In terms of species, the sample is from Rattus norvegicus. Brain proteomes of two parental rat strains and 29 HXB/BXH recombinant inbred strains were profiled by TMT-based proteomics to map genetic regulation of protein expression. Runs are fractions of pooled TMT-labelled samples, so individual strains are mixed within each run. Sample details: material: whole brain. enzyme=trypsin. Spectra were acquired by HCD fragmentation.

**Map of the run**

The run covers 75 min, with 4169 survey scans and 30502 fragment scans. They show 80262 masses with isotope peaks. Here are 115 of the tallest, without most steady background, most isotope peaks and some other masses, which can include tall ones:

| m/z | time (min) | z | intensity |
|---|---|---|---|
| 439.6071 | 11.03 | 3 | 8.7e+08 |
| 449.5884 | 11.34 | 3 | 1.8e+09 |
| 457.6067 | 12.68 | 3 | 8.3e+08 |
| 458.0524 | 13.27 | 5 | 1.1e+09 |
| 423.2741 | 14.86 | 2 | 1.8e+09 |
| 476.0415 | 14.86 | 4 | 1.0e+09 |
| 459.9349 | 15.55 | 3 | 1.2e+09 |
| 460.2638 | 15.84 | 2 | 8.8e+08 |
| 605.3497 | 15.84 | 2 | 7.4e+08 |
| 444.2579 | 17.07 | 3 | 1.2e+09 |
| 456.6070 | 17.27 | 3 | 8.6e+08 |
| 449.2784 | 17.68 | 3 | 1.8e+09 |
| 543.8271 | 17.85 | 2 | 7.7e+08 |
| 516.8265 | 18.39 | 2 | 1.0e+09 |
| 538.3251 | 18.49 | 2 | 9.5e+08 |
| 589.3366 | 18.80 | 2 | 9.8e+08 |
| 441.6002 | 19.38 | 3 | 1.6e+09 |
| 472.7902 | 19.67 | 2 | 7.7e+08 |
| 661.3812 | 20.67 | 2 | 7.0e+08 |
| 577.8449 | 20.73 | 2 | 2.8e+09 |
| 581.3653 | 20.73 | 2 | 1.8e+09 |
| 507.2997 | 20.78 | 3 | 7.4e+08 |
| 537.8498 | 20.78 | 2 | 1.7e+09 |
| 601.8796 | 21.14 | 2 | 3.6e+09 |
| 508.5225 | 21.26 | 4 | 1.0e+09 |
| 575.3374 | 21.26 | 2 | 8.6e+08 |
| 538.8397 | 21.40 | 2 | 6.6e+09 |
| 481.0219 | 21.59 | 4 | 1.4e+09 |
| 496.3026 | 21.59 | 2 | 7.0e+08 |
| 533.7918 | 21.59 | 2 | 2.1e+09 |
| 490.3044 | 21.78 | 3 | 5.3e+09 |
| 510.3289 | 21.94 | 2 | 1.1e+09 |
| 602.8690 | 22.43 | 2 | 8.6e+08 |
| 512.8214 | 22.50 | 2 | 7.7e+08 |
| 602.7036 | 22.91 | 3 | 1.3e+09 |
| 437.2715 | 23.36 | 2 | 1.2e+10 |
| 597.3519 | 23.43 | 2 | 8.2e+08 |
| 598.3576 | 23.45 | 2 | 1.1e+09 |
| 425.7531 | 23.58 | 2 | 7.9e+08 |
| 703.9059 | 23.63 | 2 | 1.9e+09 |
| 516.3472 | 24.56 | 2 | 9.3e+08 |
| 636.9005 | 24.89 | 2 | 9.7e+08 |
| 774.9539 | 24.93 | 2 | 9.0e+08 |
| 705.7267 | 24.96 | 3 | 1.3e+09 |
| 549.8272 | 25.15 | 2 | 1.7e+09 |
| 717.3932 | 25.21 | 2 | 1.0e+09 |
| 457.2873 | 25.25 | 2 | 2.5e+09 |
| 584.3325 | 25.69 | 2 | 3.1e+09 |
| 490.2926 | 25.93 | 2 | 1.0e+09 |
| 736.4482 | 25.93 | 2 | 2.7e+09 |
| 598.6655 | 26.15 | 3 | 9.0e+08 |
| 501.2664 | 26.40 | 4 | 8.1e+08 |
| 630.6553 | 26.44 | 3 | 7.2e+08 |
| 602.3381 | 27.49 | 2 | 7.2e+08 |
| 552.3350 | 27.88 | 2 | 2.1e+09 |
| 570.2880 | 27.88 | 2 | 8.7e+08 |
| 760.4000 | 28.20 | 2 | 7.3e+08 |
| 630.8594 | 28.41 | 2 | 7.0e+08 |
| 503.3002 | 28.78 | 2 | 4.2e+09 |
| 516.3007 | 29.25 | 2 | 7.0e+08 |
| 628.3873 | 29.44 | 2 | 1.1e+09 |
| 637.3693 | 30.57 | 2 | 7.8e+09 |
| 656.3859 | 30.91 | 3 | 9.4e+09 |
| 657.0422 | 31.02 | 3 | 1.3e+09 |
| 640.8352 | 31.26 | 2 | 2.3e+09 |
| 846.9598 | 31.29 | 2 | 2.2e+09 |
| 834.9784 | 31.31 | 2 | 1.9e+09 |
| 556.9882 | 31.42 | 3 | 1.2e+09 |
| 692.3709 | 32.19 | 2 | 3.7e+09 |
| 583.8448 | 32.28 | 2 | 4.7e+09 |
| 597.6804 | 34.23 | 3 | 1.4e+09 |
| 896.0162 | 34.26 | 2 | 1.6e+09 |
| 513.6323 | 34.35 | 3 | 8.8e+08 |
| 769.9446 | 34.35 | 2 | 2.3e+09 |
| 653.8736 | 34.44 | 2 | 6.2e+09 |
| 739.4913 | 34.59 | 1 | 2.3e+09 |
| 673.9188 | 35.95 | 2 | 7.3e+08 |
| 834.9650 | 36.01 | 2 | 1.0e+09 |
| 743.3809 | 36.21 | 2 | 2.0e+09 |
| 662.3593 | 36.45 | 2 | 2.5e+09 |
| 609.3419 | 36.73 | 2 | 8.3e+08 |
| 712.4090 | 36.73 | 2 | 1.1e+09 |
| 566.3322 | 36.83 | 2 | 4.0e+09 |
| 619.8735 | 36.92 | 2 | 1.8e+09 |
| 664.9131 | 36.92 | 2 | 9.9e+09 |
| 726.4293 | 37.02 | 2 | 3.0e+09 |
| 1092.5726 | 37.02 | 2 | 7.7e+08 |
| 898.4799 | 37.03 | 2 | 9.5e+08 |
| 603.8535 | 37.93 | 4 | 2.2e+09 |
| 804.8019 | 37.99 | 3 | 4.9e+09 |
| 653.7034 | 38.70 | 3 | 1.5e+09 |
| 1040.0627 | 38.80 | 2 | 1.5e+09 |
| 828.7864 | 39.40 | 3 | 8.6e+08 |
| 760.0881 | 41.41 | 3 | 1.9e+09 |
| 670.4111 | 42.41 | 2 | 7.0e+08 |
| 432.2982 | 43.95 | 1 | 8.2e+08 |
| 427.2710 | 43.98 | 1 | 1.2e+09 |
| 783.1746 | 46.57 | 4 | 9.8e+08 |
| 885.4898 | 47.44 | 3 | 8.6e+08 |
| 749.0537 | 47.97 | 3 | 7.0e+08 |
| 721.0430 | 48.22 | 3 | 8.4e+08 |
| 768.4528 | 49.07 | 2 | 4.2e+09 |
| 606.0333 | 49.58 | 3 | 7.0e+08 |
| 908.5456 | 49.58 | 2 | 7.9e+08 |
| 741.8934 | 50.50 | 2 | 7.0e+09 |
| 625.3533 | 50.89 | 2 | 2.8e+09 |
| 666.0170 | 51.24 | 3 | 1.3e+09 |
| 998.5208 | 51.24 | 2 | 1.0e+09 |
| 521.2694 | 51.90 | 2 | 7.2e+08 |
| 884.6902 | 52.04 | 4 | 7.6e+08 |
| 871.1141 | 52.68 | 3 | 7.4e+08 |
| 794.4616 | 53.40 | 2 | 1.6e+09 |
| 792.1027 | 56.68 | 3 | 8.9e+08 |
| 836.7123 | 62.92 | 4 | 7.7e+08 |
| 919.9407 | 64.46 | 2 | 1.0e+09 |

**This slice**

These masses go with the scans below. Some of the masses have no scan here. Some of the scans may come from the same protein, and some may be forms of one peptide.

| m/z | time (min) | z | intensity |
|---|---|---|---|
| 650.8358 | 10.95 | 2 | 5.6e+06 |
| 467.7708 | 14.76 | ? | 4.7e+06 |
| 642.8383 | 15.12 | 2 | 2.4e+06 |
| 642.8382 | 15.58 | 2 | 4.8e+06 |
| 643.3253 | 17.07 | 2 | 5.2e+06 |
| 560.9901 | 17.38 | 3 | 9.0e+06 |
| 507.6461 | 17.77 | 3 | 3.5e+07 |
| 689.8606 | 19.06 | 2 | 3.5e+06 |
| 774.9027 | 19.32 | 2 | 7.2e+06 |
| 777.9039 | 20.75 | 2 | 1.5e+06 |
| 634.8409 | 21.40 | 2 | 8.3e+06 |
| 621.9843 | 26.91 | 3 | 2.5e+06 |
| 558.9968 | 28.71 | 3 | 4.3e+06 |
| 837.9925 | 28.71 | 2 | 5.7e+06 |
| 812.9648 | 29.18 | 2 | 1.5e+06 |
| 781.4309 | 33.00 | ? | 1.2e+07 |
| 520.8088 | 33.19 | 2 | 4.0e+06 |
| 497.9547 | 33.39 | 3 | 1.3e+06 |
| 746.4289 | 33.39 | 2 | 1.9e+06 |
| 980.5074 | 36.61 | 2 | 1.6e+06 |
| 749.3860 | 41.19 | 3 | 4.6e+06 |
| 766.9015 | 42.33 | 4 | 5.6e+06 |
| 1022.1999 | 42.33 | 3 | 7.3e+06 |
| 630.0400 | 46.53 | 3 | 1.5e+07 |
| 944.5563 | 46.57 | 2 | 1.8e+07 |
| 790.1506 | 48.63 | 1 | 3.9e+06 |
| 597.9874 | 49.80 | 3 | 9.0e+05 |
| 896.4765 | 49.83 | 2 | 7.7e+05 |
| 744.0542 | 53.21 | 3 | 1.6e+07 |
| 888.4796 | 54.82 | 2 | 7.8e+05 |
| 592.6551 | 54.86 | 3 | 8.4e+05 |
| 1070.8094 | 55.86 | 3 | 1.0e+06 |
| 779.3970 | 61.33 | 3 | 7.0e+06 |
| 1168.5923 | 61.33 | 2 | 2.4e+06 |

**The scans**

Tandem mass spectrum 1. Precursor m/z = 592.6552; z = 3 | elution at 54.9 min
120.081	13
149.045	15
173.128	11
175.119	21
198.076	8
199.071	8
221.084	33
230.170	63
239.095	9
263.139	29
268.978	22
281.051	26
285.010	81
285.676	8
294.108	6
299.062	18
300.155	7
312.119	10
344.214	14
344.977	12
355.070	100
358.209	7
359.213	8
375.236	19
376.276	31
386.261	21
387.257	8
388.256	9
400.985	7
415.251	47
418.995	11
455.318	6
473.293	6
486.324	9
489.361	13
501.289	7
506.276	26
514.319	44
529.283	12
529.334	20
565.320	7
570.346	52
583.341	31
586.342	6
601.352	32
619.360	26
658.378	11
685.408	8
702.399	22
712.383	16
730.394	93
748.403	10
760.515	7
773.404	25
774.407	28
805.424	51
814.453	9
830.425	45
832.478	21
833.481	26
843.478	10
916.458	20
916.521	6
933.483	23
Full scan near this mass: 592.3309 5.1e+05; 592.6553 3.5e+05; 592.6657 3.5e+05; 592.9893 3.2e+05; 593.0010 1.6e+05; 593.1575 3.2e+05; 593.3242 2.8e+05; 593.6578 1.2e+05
Interpreted peaks: y1 175.119, tag ion 230.170, int GEL 300.155, b1 344.214, y3-NH3 358.209, y3 375.236, a2 387.257, b2 415.251, a3 486.324, y4 506.276, b3 514.319, b4-H2O 583.341, b4 601.352, y5 619.360, a5 702.399, b5-H2O 712.383, b5 730.394, y6 748.403, y7 805.424, b6 843.478, y8-NH3 916.458, y8 933.483
Putative peptide: [+229.1629]-NAVSELQGELMSIR, 0.99
Protein: Ecotropic viral integration site 5 (Evi5, A0A8I5ZM01)

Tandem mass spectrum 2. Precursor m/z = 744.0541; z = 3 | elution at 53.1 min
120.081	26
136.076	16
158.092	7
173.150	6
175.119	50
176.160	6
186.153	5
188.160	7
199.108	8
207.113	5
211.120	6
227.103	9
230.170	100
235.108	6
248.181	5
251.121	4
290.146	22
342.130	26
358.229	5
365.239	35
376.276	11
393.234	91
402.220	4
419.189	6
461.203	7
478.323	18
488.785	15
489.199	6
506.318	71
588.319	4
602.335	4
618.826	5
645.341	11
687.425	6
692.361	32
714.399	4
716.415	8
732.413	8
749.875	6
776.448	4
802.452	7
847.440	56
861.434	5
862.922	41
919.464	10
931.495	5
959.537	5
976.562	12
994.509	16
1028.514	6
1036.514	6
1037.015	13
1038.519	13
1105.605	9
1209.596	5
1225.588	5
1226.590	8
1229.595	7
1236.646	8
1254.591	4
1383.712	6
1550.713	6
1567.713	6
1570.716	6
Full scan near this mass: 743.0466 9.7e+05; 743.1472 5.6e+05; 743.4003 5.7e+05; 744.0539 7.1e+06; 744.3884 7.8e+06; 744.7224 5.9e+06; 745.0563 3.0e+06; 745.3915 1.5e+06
Interpreted peaks: Imm-F 120.081, Imm-Y 136.076, y1-NH3 158.092, y1 175.119, int PE-CO 199.108, int PE 227.103, tag ion 230.170, y2 290.146, int PED 342.130, a1 365.239, b1 393.234, y3 419.189, int MESL 461.203, a2 478.323, y6^2+ 488.785, int PEDF 489.199, b2 506.318, int K[+229.1629]ED 602.335, y8^2+ 618.826, int ESLK[+229.1629] 687.425, y9^2+ 692.361, b4-H2O 714.399, b4 732.413, y10^2+ 749.875, y4 776.448, b5 847.440, y12^2+ 862.922, y13^2+ 919.464, y6-NH3 959.537, y6 976.562, b6 994.509, b13^2+ 1028.514, y7 1105.605, a8 1226.590, y8 1236.646, b8 1254.591, y9 1383.712
Putative peptide: [+229.1629]-YLPEDFMESLK[+229.1629]EDR, 0.99
Protein: Protein-tyrosine kinase 2-beta (Ptk2b, P70600)

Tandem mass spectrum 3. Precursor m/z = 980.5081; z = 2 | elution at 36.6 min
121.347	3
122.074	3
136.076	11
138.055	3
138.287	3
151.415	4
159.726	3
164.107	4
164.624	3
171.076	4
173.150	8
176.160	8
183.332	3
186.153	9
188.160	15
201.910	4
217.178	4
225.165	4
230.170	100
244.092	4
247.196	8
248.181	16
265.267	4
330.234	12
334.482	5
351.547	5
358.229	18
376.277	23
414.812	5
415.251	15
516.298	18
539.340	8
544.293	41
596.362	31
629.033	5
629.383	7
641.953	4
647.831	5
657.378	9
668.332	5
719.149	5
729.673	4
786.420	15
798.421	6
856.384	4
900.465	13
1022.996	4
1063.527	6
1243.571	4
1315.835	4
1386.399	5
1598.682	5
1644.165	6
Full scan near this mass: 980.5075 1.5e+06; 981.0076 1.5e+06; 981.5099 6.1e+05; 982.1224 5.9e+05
Interpreted peaks: Imm-Y 136.076, tag ion 230.170, int EN 244.092, a1 330.234, b1 358.229, y1 376.277, b2 415.251, a3 516.298, y2 539.340, b3 544.293, y3 596.362, a4 629.383, b4 657.378, b5 786.420, y5 798.421, b6 900.465, b7 1063.527
Putative peptide: [+229.1629]-QGELENYVSDGYK[+229.1629], 0.99
Protein: BAR/IMD domain-containing adapter protein 2 (Baiap2, Q6GMN2)

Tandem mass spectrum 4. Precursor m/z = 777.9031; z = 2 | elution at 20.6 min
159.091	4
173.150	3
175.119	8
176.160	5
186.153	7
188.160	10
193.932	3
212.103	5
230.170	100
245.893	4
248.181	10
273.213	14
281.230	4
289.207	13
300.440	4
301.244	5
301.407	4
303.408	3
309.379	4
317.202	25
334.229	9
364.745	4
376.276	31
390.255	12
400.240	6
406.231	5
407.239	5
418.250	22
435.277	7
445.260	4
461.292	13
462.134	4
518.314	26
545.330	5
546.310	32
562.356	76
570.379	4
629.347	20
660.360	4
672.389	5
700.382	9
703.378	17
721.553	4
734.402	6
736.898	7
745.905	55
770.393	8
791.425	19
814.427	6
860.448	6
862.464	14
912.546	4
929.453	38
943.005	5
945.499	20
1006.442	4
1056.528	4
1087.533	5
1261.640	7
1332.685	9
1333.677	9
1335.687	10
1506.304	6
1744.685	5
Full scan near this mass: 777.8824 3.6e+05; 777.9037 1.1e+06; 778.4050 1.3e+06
Interpreted peaks: Imm-W 159.091, tag ion 230.170, a1 289.207, b1 317.202, y1 376.276, a2 390.255, b2-H2O 400.240, b2 418.250, a3 518.314, y2-NH3 545.330, b3 546.310, y2 562.356, b4-CH4SO 629.347, y3-NH3 660.360, b5-CH4SO 700.382, y4 734.402, parent-CH4SO^2+ 745.905, y5 791.425, b7-CH4SO 814.427, y6 862.464, b8-CH4SO 929.453, y7-CH4SO 945.499
Putative peptide: [+229.1629]-STQM[+15.9949]AGGDWK[+229.1629], 0.99
Protein: Protein phosphatase 1, regulatory subunit 13B (Ppp1r13b, A0ABK0LM46)

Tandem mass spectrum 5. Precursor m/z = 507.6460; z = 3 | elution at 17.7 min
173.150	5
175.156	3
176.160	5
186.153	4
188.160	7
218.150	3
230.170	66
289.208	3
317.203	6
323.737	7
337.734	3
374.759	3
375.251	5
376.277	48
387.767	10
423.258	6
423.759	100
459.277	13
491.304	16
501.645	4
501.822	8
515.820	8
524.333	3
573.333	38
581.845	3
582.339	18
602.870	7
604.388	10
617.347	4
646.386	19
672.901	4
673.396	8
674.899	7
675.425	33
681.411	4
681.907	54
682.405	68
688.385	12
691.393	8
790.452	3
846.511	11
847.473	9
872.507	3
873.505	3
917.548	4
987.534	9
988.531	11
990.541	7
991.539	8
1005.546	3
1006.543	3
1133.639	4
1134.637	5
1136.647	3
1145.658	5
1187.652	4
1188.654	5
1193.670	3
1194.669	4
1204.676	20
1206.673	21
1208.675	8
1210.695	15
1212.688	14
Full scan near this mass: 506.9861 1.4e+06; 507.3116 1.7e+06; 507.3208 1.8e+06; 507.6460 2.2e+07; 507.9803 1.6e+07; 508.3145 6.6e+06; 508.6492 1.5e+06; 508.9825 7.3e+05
Interpreted peaks: tag ion 230.170, a1 289.208, b1 317.203, b2^2+ 337.734, y1 376.277, b4^2+ 423.759, b5^2+ 459.277, y2 491.304, parent-H2O^3+ 501.645, b6^2+ 515.820, b7^2+ 573.333, y7^2+ 602.870, y3 604.388, y4 675.425, y5 790.452, b4 846.511, y6 847.473, b5 917.548, b7 1145.658
Putative peptide: [+229.1629]-SK[+229.1629]GDALDK[+229.1629], 0.99
Protein: BAR/IMD domain-containing adapter protein 2 (Baiap2, Q6GMN2)

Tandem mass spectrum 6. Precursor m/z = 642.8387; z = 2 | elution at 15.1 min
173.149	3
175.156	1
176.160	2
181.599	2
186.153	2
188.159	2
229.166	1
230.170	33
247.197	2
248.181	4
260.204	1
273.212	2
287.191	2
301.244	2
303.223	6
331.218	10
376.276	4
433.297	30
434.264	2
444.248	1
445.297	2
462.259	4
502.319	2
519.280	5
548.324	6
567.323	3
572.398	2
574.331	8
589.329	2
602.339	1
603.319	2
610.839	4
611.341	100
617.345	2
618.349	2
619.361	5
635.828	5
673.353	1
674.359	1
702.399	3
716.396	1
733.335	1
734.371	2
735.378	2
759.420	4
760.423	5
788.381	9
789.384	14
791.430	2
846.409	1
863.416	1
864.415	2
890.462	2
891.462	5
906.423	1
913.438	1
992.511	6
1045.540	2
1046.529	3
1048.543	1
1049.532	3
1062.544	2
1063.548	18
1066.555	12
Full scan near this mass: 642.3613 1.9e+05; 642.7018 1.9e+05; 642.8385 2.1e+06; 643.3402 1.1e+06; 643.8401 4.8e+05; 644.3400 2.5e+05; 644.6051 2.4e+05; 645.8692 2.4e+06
Interpreted peaks: tag ion 230.170, a1 303.223, b1 331.218, y1 376.276, y2 433.297, a2 434.264, b2-H2O 444.248, b2 462.259, b3 519.280, y3 548.324, y4-NH3 602.339, parent-CH4SO^2+ 610.839, y4 619.361, b5-CH4SO 673.353, y5-CH4SO 702.399, y6-CH4SO 759.420, b6-CH4SO 788.381, y7-CH4SO 890.462
Putative peptide: [+229.1629]-TMGM[+15.9949]ADGK[+229.1629], 0.99
Protein: Deubiquitinating protein VCPIP1 (Vcpip1, Q8CF97)

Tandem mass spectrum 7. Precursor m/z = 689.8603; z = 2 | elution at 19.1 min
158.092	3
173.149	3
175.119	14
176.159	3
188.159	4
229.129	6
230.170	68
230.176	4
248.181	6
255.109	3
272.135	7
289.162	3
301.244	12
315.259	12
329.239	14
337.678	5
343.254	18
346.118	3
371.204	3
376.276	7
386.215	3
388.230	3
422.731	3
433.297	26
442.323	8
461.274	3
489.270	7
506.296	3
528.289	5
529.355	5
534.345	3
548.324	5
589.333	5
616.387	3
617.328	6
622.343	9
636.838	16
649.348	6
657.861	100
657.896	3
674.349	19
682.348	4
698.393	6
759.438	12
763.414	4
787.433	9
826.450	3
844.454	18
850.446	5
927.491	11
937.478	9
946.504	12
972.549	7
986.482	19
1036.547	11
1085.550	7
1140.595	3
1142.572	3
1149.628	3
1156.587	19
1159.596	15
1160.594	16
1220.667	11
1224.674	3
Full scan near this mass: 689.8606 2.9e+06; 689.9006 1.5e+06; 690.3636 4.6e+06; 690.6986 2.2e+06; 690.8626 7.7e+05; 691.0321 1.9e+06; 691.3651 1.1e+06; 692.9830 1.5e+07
Interpreted peaks: y1-NH3 158.092, y1 175.119, tag ion 230.170, y2-NH3 272.135, y2 289.162, a1 301.244, b1 329.239, y3-NH3 371.204, y3 388.230, a2 461.274, b2 489.270, y5-CH4SO 528.289, a3 589.333, b3 617.328, parent-CH4SO^2+ 657.861, b4 674.349, y7-CH4SO 698.393, a5 759.438, b5 787.433, b6-H2O 826.450, b6 844.454, b7-CH4SO 927.491, y9-CH4SO 986.482
Putative peptide: [+229.1629]-VC[+57.0215]QGIGM[+15.9949]VNR, 0.99
Protein: Peptidyl-prolyl cis-trans isomerase (Ppil1, Q4KLI4)
Probably co-isolated: [+229.1629]-IVSSSQDGK[+229.1629]/2 at m/z 689.90, with y1 376.276, y2 433.297, b2 442.323, b3 529.355, y3 548.324, b4 616.387, y5 763.414, y6 850.446, y7 937.478, b7 946.504, y8 1036.547

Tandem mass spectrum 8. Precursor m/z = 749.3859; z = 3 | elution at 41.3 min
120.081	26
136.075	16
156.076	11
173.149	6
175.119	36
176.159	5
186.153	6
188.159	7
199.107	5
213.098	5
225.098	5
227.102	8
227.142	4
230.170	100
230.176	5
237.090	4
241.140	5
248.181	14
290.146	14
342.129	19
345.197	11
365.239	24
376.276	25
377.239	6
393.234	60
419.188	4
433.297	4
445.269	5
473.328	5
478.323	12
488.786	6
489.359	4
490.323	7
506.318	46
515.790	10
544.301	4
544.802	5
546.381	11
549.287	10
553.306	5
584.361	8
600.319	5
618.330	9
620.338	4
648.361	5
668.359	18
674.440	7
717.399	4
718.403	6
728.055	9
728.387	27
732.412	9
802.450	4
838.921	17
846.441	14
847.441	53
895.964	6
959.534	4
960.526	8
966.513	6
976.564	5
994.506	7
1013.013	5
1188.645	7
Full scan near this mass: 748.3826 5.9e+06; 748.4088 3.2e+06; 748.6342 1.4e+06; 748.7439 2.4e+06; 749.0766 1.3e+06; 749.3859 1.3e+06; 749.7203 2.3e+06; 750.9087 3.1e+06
Against scan 2, this peptide measures about 16.00 Da heavier. Shared peaks include scan 2's b4, b5, b6, y1, y2, y3, y6 and y6^2+.
Interpreted peaks: Imm-F 120.081, Imm-Y 136.075, y1 175.119, int PE-CO 199.107, int PE 227.102, tag ion 230.170, y2 290.146, int PED 342.129, a1 365.239, b1 393.234, y3 419.188, y5^2+ 445.269, a2 478.323, y6^2+ 488.786, b2 506.318, y7-H2O^2+ 544.301, y7-H2O^2+ 13C 544.802, y7^2+ 553.306, parent-CH4SO^3+ 728.055, b4 732.412, b5 847.441, y6-NH3 959.534, a6 966.513, y6 976.564, b6 994.506, y8-CH4SO 1188.645
Putative peptide: [+229.1629]-YLPEDFM[+15.9949]ESLK[+229.1629]EDR, 0.99
Protein: Protein-tyrosine kinase 2-beta (Ptk2b, P70600)

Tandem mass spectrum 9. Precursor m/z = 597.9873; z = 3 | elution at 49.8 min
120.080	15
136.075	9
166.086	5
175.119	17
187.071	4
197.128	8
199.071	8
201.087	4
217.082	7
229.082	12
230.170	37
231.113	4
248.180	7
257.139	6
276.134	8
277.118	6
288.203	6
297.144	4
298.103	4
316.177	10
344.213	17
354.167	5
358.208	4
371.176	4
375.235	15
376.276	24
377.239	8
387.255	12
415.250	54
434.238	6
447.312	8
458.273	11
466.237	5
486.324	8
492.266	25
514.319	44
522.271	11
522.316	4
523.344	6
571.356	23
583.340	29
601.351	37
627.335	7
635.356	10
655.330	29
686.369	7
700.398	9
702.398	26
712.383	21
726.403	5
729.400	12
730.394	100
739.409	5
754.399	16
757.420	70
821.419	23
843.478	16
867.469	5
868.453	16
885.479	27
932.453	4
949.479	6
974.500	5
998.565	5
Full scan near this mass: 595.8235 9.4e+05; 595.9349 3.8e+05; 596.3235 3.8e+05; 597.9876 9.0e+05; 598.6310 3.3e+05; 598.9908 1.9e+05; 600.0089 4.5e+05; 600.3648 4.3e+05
Relative to scan 1, this peptide measures about 16.00 Da heavier. The peaks in common include that scan's b1, b2, b3, b4, b5, b6, y1 and y3. Shifted by that mass: scan 1's y4 to 522.271, y5 to 635.356, y7 to 821.419, y8 to 949.479.
Interpreted peaks: y1 175.119, int GE 187.071, int SE-H2O 199.071, int SE 217.082, tag ion 230.170, y2 288.203, b1 344.213, y3-NH3 358.208, y3 375.235, a2 387.255, b2 415.250, y4-CH4SO 458.273, y8-H2O^2+ 466.237, a3 486.324, b3 514.319, y4 522.271, y5-CH4SO 571.356, b4-H2O 583.340, b4 601.351, y5 635.356, y6-CH4SO 700.398, a5 702.398, b5-H2O 712.383, b5 730.394, y7-CH4SO 757.420, y7 821.419, b6 843.478, y8-CH4SO 885.479, y8-NH3 932.453, y8 949.479, y9-CH4SO 998.565
Putative peptide: [+229.1629]-NAVSELQGELM[+15.9949]SIR, 0.99
Protein: Ecotropic viral integration site 5 (Evi5, A0A8I5ZM01)

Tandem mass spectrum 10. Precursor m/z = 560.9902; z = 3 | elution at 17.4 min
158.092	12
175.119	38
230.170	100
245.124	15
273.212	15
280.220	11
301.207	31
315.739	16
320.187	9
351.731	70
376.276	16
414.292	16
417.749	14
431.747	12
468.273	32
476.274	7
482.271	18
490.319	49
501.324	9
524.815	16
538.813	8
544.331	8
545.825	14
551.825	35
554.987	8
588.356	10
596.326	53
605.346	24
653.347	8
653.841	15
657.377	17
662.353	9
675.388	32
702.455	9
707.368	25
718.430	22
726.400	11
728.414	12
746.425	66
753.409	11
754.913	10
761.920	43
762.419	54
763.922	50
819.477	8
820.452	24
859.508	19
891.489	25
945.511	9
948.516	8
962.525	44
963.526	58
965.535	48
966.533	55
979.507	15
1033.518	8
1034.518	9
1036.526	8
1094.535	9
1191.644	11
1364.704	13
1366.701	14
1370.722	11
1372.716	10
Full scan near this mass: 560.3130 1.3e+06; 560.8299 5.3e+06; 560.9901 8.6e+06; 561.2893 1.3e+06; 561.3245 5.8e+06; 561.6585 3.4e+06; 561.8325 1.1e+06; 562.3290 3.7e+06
Interpreted peaks: tag ion 230.170, b2^2+ 351.731, y1 376.276, b3^2+ 431.747, b4^2+ 482.271, y2 490.319, b5^2+ 538.813, parent-H2O^3+ 554.987, b6^2+ 596.326, y3 605.346, b7^2+ 653.347, b2 702.455, y4 718.430, y5 819.477, b4 963.526, y6 979.507, y7 1094.535, b6 1191.644
Putative peptide: [+229.1629]-K[+229.1629]DC[+57.0215]TLDNK[+229.1629], 0.99
Protein: Protein-tyrosine kinase 2-beta (Ptk2b, P70600)
Probably co-isolated: [+229.1629]-AISSSAISR/2 at m/z 560.83, with y1 175.119, b2 414.292, b3 501.324, b4 588.356, b5 675.388, y7 707.368, b6 746.425, y8 820.452, b7 859.508

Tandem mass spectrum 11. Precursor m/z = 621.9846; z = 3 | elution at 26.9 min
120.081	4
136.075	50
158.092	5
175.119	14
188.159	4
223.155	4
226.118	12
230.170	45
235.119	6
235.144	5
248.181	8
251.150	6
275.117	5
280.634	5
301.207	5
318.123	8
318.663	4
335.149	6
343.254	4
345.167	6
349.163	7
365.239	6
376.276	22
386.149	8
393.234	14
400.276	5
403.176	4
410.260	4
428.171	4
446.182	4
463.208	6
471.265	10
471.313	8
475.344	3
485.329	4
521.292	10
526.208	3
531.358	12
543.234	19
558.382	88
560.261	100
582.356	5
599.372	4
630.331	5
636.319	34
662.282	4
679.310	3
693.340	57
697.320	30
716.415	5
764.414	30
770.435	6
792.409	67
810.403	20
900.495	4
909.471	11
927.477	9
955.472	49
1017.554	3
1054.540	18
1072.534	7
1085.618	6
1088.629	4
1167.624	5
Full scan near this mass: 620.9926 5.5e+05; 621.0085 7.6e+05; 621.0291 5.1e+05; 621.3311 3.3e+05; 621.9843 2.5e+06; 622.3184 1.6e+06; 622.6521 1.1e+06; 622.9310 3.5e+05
Interpreted peaks: Imm-Y 136.075, y1-NH3 158.092, y1 175.119, int LH-CO 223.155, int PQ 226.118, tag ion 230.170, int HP 235.119, int LH 251.150, y4^2+ 280.634, y2-NH3 318.123, y2 335.149, y5^2+ 349.163, a1 365.239, int PQC[+57.0215] 386.149, b1 393.234, y3-NH3 446.182, y3 463.208, b2 521.292, y4-NH3 543.234, y4 560.261, b3 636.319, b4 693.340, y5 697.320, a5 764.414, b5 792.409, y6 810.403, y7 909.471, a6 927.477, b6 955.472, b7 1054.540, y8 1072.534, b8 1167.624
Putative peptide: [+229.1629]-YQDGVYVLHPQC[+57.0215]R, 0.99
Protein: Protein SERAC1 (Serac1, A0ABK0L0E4)

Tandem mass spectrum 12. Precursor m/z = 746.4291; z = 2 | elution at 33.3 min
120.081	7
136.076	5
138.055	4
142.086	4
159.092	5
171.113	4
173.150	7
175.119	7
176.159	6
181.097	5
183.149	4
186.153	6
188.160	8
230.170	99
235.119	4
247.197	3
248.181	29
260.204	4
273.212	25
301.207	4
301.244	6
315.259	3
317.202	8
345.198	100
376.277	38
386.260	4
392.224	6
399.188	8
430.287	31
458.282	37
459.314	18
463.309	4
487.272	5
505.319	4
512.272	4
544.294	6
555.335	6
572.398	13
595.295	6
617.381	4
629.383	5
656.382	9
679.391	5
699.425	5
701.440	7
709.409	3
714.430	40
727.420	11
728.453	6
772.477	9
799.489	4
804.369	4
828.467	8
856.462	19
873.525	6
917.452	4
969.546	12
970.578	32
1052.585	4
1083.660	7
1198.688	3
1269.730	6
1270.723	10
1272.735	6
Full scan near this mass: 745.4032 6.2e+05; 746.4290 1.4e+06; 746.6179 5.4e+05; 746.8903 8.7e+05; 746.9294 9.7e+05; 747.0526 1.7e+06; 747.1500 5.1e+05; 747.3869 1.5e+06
Interpreted peaks: tag ion 230.170, a1 317.202, b1 345.198, y1 376.277, int PTAE 399.188, a2 430.287, b2 458.282, y2-CH4SO 459.314, int PTAEL 512.272, b3 555.335, y3-CH4SO 572.398, b4 656.382, a5 699.425, y4-CH4SO 701.440, b5-H2O 709.409, parent-CH4SO^2+ 714.430, b5 727.420, y5-CH4SO 772.477, a6 828.467, b6 856.462, y6-CH4SO 873.525, b7 969.546, y7-CH4SO 970.578, b8-CH4SO 1052.585, y8-CH4SO 1083.660
Putative peptide: [+229.1629]-DLPTAELM[+15.9949]K[+229.1629], 0.99
Protein: Complement component C8 beta chain (C8b, P55314)

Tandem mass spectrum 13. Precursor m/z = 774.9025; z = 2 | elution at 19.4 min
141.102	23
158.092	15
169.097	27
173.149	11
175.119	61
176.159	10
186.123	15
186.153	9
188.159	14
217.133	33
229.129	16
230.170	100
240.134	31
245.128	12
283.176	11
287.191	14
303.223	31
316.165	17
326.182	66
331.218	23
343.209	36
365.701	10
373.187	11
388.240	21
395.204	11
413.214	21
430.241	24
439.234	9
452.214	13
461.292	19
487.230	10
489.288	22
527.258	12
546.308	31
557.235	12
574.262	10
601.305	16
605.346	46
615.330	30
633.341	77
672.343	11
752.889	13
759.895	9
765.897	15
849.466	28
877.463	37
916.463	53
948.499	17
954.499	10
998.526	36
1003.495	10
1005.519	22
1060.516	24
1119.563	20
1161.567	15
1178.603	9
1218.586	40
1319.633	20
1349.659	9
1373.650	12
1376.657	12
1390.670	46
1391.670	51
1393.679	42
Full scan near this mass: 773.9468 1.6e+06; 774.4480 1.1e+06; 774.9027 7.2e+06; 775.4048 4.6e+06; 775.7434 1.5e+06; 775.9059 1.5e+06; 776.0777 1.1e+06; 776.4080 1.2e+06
Interpreted peaks: int PA-CO 141.102, y1-NH3 158.092, int PA 169.097, y1 175.119, int PF-CO 217.133, y2-NH3 229.129, tag ion 230.170, int PF 245.128, a1 303.223, int PFA 316.165, y3-NH3 326.182, b1 331.218, y3 343.209, int PFAG 373.187, b2 388.240, y4-NH3 413.214, y4 430.241, a3 461.292, int PFAGN 487.230, b3 489.288, y5-NH3 527.258, b4 546.308, int PFAGNS 574.262, y6 601.305, a5 605.346, b5-H2O 615.330, b5 633.341, y7 672.343, parent-H2O^2+ 765.897, a7 849.466, b7 877.463, y9 916.463, b8 948.499, y10 1003.495, b9 1005.519, y11 1060.516, b10 1119.563, y12 1161.567, y13 1218.586
Putative peptide: [+229.1629]-TGTGSPFAGNSPAR, 0.99
Protein: Zinc finger CCCH-type containing 4 (Zc3h4, A0A8I6G746)

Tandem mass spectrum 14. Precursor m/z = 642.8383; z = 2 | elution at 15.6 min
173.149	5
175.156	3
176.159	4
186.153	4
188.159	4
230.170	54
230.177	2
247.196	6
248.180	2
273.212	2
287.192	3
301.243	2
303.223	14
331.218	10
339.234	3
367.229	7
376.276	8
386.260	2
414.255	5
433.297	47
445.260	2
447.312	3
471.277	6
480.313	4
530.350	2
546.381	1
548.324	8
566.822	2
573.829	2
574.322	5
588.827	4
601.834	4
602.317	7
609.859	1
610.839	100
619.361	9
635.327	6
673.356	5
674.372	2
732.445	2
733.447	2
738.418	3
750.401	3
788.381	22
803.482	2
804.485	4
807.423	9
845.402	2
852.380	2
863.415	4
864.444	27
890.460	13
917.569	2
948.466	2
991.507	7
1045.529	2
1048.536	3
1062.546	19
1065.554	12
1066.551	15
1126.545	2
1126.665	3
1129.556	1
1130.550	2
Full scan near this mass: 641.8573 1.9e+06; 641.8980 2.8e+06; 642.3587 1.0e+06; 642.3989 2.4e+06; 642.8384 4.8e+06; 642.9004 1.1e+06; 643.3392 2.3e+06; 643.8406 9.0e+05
The same precursor as scan 6. A modification may sit on another residue here, which would move the fragments between the two sites. Recurring here: scan 6's b1, y1, y2, y3 and y4.
Interpreted peaks: tag ion 230.170, a1 303.223, b1 331.218, y1 376.276, b2-CH4SO 414.255, y2 433.297, b3-CH4SO 471.277, y3 548.324, b4-CH4SO 602.317, parent-CH4SO^2+ 610.839, y4 619.361, b5-CH4SO 673.356, y5 750.401, b6-CH4SO 788.381, y6 807.423, b7-CH4SO 845.402, b6 852.380, y7-CH4SO 890.460
Putative peptide: [+229.1629]-TM[+15.9949]GMADGK[+229.1629], 0.99
Protein: Deubiquitinating protein VCPIP1 (Vcpip1, Q8CF97)

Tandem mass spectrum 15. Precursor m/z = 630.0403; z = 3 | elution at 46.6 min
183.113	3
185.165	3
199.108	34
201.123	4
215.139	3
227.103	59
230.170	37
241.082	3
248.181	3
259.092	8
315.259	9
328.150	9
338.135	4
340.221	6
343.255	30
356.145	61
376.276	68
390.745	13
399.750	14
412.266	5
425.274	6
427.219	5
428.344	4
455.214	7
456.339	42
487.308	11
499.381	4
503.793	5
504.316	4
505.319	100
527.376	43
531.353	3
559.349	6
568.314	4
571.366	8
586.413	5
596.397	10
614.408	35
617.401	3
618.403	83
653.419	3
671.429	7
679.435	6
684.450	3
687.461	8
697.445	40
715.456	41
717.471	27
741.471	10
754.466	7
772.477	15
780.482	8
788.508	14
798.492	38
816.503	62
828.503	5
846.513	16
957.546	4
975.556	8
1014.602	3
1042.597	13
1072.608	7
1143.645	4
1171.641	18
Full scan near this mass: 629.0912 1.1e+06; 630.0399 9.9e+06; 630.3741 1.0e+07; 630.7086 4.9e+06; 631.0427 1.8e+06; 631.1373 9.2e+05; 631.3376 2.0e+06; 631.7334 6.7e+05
Interpreted peaks: int TP 199.108, int PE 227.103, tag ion 230.170, int EE-H2O 241.082, int EE 259.092, a1 315.259, int TPE 328.150, int PEE-H2O 338.135, b1 343.255, int PEE 356.145, y1 376.276, a2 428.344, int PEEV 455.214, b2 456.339, y2-H2O 487.308, a3 499.381, y2 505.319, b3 527.376, a4 586.413, b4-H2O 596.397, b4 614.408, y3 618.403, a5 687.461, b5-H2O 697.445, b5 715.456, y4 717.471, a6 788.508, b6-H2O 798.492, b6 816.503, y5-H2O 828.503, y5 846.513, y6-H2O 957.546, y6 975.556, a8 1014.602, b8 1042.597, y7 1072.608, a9 1143.645, b9 1171.641
Putative peptide: [+229.1629]-LLASTTPEEVLEK[+229.1629], 0.99
Protein: UPF0235 protein C15orf40 homolog (Q505I4)

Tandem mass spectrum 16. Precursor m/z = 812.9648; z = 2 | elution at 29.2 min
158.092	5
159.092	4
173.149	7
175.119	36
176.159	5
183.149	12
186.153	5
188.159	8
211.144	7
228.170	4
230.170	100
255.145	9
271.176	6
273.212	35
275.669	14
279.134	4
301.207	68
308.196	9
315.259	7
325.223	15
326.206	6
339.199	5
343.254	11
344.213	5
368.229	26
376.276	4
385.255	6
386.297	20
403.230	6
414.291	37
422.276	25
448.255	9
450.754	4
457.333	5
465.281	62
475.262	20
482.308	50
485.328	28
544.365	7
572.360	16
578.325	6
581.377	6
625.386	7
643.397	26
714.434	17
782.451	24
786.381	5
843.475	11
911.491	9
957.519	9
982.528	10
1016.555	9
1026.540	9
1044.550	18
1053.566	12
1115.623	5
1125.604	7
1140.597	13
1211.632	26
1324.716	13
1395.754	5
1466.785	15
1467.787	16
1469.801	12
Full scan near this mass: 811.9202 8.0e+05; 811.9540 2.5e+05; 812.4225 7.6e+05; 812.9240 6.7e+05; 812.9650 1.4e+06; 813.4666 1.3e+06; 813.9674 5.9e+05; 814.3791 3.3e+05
Interpreted peaks: y1-NH3 158.092, y1 175.119, int PI-CO 183.149, int PI 211.144, tag ion 230.170, y2-NH3 271.176, a1 273.212, b1 301.207, int PPI 308.196, y3-NH3 368.229, y3 385.255, a2 386.297, b2 414.291, a3 457.333, y4-NH3 465.281, y4 482.308, b3 485.328, a4 544.365, b4 572.360, y5 581.377, b5-H2O 625.386, b5 643.397, b6 714.434, y8 782.451, b7 843.475, y9 911.491, b9 957.519, y10 982.528, a10 1016.555, b10-H2O 1026.540, b10 1044.550, y11 1053.566, b11-H2O 1125.604, y12 1140.597, y13 1211.632, y14 1324.716
Putative peptide: [+229.1629]-AIASAAEGGSVPPIR, 0.99
Protein: Apoptosis-inducing factor 1, mitochondrial (Aifm1, Q9JM53)

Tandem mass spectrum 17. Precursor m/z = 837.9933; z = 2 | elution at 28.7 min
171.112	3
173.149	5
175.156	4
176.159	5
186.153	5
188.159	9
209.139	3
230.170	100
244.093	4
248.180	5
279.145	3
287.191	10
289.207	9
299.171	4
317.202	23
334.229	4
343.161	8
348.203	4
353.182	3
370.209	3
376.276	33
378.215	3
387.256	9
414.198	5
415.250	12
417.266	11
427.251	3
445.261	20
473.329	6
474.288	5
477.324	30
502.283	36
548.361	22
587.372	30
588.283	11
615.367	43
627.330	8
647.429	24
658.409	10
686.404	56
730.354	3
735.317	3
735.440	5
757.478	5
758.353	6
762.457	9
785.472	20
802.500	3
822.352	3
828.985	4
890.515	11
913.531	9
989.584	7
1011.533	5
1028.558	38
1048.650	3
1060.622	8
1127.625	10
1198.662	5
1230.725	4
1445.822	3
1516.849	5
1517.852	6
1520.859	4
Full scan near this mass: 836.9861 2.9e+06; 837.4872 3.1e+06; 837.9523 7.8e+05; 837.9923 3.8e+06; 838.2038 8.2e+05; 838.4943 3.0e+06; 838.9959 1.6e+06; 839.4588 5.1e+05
Interpreted peaks: int GL 171.112, tag ion 230.170, int QD 244.093, a1 289.207, int QGL 299.171, b1 317.202, int VQD 343.161, int QGLA 370.209, y1 376.276, int AVQD 414.198, a2 417.266, b2-H2O 427.251, b2 445.261, a3 474.288, y2 477.324, b3 502.283, y3 548.361, a4 587.372, b4 615.367, y4 647.429, a5 658.409, b5 686.404, a6 757.478, y5 762.457, b6 785.472, parent-H2O^2+ 828.985, y6 890.515, b7 913.531, y7 989.584, b8-NH3 1011.533, b8 1028.558, y8 1060.622, b9 1127.625, b10 1198.662, y10 1230.725
Putative peptide: [+229.1629]-SQGLAVQDVATK[+229.1629], 0.99
Protein: AarF domain containing kinase 5 (Adck5, G3V9I7)

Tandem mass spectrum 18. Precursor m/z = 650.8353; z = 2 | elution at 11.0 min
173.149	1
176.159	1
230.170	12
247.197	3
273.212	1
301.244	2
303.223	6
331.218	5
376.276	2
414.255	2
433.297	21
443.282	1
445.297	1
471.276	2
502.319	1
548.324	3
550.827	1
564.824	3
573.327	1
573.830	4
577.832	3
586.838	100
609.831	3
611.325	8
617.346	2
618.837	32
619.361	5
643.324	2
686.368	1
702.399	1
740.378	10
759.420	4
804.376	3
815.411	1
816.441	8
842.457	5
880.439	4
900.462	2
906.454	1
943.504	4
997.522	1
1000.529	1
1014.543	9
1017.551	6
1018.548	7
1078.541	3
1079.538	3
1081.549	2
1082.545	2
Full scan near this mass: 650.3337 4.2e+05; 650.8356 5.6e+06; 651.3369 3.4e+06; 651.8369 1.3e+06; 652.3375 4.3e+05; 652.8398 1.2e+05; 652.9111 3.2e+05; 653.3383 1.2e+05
Compared with scan 6, this peptide measures about 15.99 Da heavier. Shared peaks include that scan's b1, y1, y2, y3 and y4.
Interpreted peaks: tag ion 230.170, a1 303.223, b1 331.218, y1 376.276, b2-CH4SO 414.255, y2 433.297, b3-CH4SO 471.276, y3 548.324, parent-CH4SO^2+ 618.837, y4 619.361, y5-CH4SO 702.399, y6-CH4SO 759.420, b6-CH4SO 804.376, y7-CH4SO 906.454
Putative peptide: [+229.1629]-TM[+15.9949]GM[+15.9949]ADGK[+229.1629], 0.90
Protein: Deubiquitinating protein VCPIP1 (Vcpip1, Q8CF97)

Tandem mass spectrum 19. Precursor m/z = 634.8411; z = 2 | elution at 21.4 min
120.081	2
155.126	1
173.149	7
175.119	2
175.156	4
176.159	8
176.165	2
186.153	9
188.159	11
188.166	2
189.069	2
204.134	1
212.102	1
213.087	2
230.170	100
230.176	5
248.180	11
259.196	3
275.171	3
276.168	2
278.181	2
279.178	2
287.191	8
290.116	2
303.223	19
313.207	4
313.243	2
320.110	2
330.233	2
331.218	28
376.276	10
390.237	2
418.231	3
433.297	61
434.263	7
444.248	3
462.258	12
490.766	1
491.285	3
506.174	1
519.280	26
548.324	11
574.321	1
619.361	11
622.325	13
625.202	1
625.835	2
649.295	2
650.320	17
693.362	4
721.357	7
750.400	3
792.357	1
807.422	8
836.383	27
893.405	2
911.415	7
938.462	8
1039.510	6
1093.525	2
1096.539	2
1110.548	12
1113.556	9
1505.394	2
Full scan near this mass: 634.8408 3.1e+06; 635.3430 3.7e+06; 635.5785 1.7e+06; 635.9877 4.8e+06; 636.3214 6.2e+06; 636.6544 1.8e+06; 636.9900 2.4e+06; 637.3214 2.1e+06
Compared with scan 14, the neutral mass is about 15.99 Da lighter. Shared peaks include that scan's b1, y1, y2, y3, y4, y5 and y6. Moved by the same mass: that scan's b6 to 836.383.
Interpreted peaks: int MG 189.069, tag ion 230.170, a1 303.223, int MGM 320.110, b1 331.218, y1 376.276, y2 433.297, a2 434.263, b2-H2O 444.248, b2 462.258, a3 491.285, b3 519.280, y3 548.324, y4 619.361, a4 622.325, parent-H2O^2+ 625.835, b4 650.320, a5 693.362, b5 721.357, y5 750.400, y6 807.422, b6 836.383, b7 893.405, y7 938.462
Putative peptide: [+229.1629]-TMGMADGK[+229.1629], 0.99
Protein: Deubiquitinating protein VCPIP1 (Vcpip1, Q8CF97)

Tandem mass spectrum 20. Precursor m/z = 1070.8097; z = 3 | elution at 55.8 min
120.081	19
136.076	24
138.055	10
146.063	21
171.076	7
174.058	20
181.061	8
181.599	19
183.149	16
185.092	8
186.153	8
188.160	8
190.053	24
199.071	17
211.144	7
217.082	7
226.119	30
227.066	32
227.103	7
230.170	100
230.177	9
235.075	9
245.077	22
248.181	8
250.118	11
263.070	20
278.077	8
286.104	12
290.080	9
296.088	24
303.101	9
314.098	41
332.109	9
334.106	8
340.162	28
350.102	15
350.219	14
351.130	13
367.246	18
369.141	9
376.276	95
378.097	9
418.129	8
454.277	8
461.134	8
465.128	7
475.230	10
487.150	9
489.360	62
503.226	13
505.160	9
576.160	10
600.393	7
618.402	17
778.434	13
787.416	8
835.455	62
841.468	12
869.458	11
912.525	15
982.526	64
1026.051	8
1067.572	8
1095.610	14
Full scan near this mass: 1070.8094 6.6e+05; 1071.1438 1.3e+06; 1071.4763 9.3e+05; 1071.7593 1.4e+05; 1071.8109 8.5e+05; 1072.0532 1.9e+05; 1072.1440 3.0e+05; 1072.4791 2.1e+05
Interpreted peaks: Imm-F 120.081, Imm-Y 136.076, a1 146.063, b1 174.058, tag ion 230.170, b2 303.101, int EDS-H2O 314.098, int EDS 332.109, int DSM 334.106, int PQN 340.162, int DM[+15.9949]S 350.102, int PLR 367.246, y1 376.276, int DM[+15.9949]D 378.097, b3 418.129, int SPLR 454.277, b4-H2O 487.150, y2 489.360, int PQNY 503.226, b4 505.160, y3-H2O 600.393, y3 618.402, y4 778.434, y5 835.455, y6 982.526, y15^2+ 1026.051, y7 1095.610
Putative peptide: [+42.0106]-MEDSMDM[+15.9949]DM[+15.9949]SPLRPQNYLFGC[+57.0215]ELK[+229.1629], 0.40 or [+42.0106]-MEDSM[+15.9949]DM[+15.9949]DMSPLRPQNYLFGC[+57.0215]ELK[+229.1629], 0.30 or [+42.0106]-MEDSM[+15.9949]DMDM[+15.9949]SPLRPQNYLFGC[+57.0215]ELK[+229.1629], 0.30
Protein: Nucleophosmin (Npm1, P13084)

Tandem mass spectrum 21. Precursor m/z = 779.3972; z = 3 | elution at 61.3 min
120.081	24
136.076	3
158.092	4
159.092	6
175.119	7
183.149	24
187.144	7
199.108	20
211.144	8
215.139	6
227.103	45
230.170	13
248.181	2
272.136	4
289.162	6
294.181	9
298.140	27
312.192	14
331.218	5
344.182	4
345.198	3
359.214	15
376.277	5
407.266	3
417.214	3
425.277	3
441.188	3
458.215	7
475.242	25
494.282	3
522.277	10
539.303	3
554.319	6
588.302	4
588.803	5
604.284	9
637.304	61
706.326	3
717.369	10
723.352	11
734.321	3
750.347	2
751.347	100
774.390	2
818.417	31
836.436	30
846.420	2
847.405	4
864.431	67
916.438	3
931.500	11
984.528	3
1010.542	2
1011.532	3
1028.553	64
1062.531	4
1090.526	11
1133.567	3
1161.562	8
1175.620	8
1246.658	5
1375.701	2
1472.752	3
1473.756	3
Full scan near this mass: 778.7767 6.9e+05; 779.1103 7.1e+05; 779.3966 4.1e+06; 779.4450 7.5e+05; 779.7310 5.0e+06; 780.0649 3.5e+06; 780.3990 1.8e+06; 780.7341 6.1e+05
Interpreted peaks: Imm-F 120.081, Imm-Y 136.076, y1-NH3 158.092, Imm-W 159.092, y1 175.119, int LP-CO 183.149, int IT-CO 187.144, int PE-CO 199.108, int LP 211.144, int IT 215.139, int PE 227.103, tag ion 230.170, y3-NH3 272.136, y3 289.162, int PIT-H2O 294.181, int PEA 298.140, int PIT 312.192, a1 331.218, int TLE 344.182, b1 359.214, int PITL 425.277, y4-NH3 458.215, y4 475.242, a2 494.282, b2 522.277, int PITLE 554.319, y5 604.284, b3 637.304, y6 717.369, a4 723.352, b4-NH3 734.321, b4 751.347, y7 818.417, a5 836.436, b5-H2O 846.420, b5-NH3 847.405, b5 864.431, y8 931.500, y9-H2O 1010.542, y9-NH3 1011.532, y9 1028.553, a7 1062.531, b7 1090.526, a8 1133.567, b8 1161.562, y10 1175.620, y11 1246.658, y12 1375.701, y13 1472.752, y13 13C 1473.756
Putative peptide: [+229.1629]-EYDNLPEAFPITLEWGGR, 0.99
Protein: Deubiquitinating protein VCPIP1 (Vcpip1, Q8CF97)

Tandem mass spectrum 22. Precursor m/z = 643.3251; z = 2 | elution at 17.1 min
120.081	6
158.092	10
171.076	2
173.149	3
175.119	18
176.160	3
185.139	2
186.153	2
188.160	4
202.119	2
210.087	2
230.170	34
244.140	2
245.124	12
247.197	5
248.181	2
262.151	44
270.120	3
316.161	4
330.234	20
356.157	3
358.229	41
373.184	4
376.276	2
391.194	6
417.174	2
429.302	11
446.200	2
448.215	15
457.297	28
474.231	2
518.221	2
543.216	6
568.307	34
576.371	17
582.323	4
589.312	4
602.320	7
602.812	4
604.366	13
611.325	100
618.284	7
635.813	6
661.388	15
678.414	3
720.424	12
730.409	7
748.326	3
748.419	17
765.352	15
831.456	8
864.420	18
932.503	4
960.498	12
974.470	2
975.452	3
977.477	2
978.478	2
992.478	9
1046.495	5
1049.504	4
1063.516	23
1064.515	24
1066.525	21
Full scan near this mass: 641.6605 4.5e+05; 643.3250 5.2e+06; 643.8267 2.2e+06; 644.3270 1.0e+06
Interpreted peaks: Imm-F 120.081, y1-NH3 158.092, y1 175.119, tag ion 230.170, y2-H2O 244.140, y2-NH3 245.124, y2 262.151, a1 330.234, b1 358.229, y3-H2O 373.184, y3 391.194, a2 429.302, b2 457.297, y4-CH4SO 474.231, a3 576.371, b3 604.366, parent-CH4SO^2+ 611.325, y6-CH4SO 618.284, b4 661.388, a5 720.424, b5-H2O 730.409, b5 748.419, y7-CH4SO 765.352, b6-CH4SO 831.456, y8-CH4SO 864.420, b7-CH4SO 960.498
Putative peptide: [+229.1629]-QVFGSM[+15.9949]ESR, 0.99
Protein: PNMA family member 2 (Pnma2, D4A068)

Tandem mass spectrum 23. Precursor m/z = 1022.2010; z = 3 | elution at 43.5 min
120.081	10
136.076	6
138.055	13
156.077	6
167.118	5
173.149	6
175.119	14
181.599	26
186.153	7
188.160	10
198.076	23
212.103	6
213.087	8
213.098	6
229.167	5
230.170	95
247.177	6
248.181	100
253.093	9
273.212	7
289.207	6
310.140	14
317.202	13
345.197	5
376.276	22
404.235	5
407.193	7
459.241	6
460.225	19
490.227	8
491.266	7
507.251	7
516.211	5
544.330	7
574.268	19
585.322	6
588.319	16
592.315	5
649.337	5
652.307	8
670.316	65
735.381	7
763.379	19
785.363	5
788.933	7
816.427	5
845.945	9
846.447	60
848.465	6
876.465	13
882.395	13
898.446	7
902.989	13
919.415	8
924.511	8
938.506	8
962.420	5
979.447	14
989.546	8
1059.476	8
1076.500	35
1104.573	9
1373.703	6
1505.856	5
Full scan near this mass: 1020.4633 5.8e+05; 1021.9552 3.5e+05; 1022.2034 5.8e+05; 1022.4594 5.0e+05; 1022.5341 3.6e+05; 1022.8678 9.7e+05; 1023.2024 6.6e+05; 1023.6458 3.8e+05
Interpreted peaks: Imm-Y 136.076, y1 175.119, int PD 213.087, tag ion 230.170, a1 289.207, int PPD 310.140, b1 317.202, b2 404.235, int PPPD 407.193, y9^2+ 490.227, b3 491.266, y5 507.251, int DK[+229.1629]D 588.319, b4 592.315, b5 649.337, y6-H2O 652.307, y6 670.316, a6 735.381, b6 763.379, b11^2+ 788.933, b12^2+ 846.447, a7 848.465, b7 876.465, y8 882.395, b13^2+ 902.989, b14^2+ 938.506, y9-NH3 962.420, y9 979.447, b8 989.546, y10-NH3 1059.476, y10 1076.500, b9 1104.573, y13 1373.703
Putative peptide: [+229.1629]-SSSTGNLLDK[+229.1629]DDLALPPPDYGTSSR, 0.99
Protein: BAR/IMD domain-containing adapter protein 2 (Baiap2, Q6GMN2)

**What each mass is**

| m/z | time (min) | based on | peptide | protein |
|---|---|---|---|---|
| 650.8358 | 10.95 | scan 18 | [+229.1629]-TM[+15.9949]GM[+15.9949]ADGK[+229.1629] | Vcpip1 |
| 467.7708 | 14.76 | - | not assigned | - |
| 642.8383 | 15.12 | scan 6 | [+229.1629]-TMGM[+15.9949]ADGK[+229.1629] | Vcpip1 |
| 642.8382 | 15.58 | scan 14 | [+229.1629]-TM[+15.9949]GMADGK[+229.1629] | Vcpip1 |
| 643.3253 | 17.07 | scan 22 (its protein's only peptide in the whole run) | [+229.1629]-QVFGSM[+15.9949]ESR | Pnma2 (rests on one peptide) |
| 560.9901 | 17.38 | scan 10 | [+229.1629]-K[+229.1629]DC[+57.0215]TLDNK[+229.1629] | Ptk2b |
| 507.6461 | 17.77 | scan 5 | [+229.1629]-SK[+229.1629]GDALDK[+229.1629] | Baiap2 |
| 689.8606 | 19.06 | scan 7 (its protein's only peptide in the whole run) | [+229.1629]-VC[+57.0215]QGIGM[+15.9949]VNR | Ppil1 (rests on one peptide) |
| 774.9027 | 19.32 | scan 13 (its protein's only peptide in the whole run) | [+229.1629]-TGTGSPFAGNSPAR | Zc3h4 (rests on one peptide) |
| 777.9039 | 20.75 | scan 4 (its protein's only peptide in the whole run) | [+229.1629]-STQM[+15.9949]AGGDWK[+229.1629] | Ppp1r13b (rests on one peptide) |
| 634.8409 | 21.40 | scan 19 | [+229.1629]-TMGMADGK[+229.1629] | Vcpip1 |
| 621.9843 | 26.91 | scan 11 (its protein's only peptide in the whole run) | [+229.1629]-YQDGVYVLHPQC[+57.0215]R | Serac1 (rests on one peptide) |
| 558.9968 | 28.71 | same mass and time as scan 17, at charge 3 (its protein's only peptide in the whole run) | [+229.1629]-SQGLAVQDVATK[+229.1629] | Adck5 (rests on one peptide) |
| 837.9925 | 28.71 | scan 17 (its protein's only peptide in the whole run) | [+229.1629]-SQGLAVQDVATK[+229.1629] | Adck5 (rests on one peptide) |
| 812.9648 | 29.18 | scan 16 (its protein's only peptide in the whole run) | [+229.1629]-AIASAAEGGSVPPIR | Aifm1 (rests on one peptide) |
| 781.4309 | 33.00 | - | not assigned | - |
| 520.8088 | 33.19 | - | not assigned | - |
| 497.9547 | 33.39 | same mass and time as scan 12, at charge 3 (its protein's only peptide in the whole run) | [+229.1629]-DLPTAELM[+15.9949]K[+229.1629] | C8b (rests on one peptide) |
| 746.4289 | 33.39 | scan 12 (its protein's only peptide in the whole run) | [+229.1629]-DLPTAELM[+15.9949]K[+229.1629] | C8b (rests on one peptide) |
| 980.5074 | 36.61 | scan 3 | [+229.1629]-QGELENYVSDGYK[+229.1629] | Baiap2 |
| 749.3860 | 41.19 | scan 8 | [+229.1629]-YLPEDFM[+15.9949]ESLK[+229.1629]EDR | Ptk2b |
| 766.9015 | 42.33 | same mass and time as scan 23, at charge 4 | [+229.1629]-SSSTGNLLDK[+229.1629]DDLALPPPDYGTSSR | Baiap2 |
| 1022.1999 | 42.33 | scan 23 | [+229.1629]-SSSTGNLLDK[+229.1629]DDLALPPPDYGTSSR | Baiap2 |
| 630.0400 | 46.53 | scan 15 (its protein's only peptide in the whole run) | [+229.1629]-LLASTTPEEVLEK[+229.1629] | UPF0235 protein C15orf40 homolog (Q505I4) (rests on one peptide) |
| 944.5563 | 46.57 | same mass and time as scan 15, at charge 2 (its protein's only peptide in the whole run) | [+229.1629]-LLASTTPEEVLEK[+229.1629] | UPF0235 protein C15orf40 homolog (Q505I4) (rests on one peptide) |
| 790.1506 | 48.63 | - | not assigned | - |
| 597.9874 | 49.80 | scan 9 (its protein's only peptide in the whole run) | [+229.1629]-NAVSELQGELM[+15.9949]SIR | Evi5 (rests on one peptide) |
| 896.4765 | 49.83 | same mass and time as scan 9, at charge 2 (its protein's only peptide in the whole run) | [+229.1629]-NAVSELQGELM[+15.9949]SIR | Evi5 (rests on one peptide) |
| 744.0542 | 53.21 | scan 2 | [+229.1629]-YLPEDFMESLK[+229.1629]EDR | Ptk2b |
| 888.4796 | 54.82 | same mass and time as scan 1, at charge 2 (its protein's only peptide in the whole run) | [+229.1629]-NAVSELQGELMSIR | Evi5 (rests on one peptide) |
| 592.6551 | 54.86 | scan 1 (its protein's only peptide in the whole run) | [+229.1629]-NAVSELQGELMSIR | Evi5 (rests on one peptide) |
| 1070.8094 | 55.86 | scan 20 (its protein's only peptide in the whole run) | [+42.0106]-MEDSMDM[+15.9949]DM[+15.9949]SPLRPQNYLFGC[+57.0215]ELK[+229.1629] (site uncertain) | Npm1 (rests on one peptide) |
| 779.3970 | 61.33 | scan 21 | [+229.1629]-EYDNLPEAFPITLEWGGR | Vcpip1 |
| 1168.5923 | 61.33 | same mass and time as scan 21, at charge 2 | [+229.1629]-EYDNLPEAFPITLEWGGR | Vcpip1 |

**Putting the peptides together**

- Scans 2, 8 and 10: 2 peptides of Protein-tyrosine kinase 2-beta (Ptk2b, P70600). These scans cover residues 135-148 and 461-468 of its 1009 residues.
- Scans 3, 5 and 23: 3 peptides of BAR/IMD domain-containing adapter protein 2 (Baiap2, Q6GMN2). These scans cover residues 129-136, 172-184 and 453-477 of its 535 residues.
- Scans 6, 14, 18, 19 and 21: 2 peptides of Deubiquitinating protein VCPIP1 (Vcpip1, Q8CF97). These scans cover residues 583-600 and 930-937 of its 1221 residues.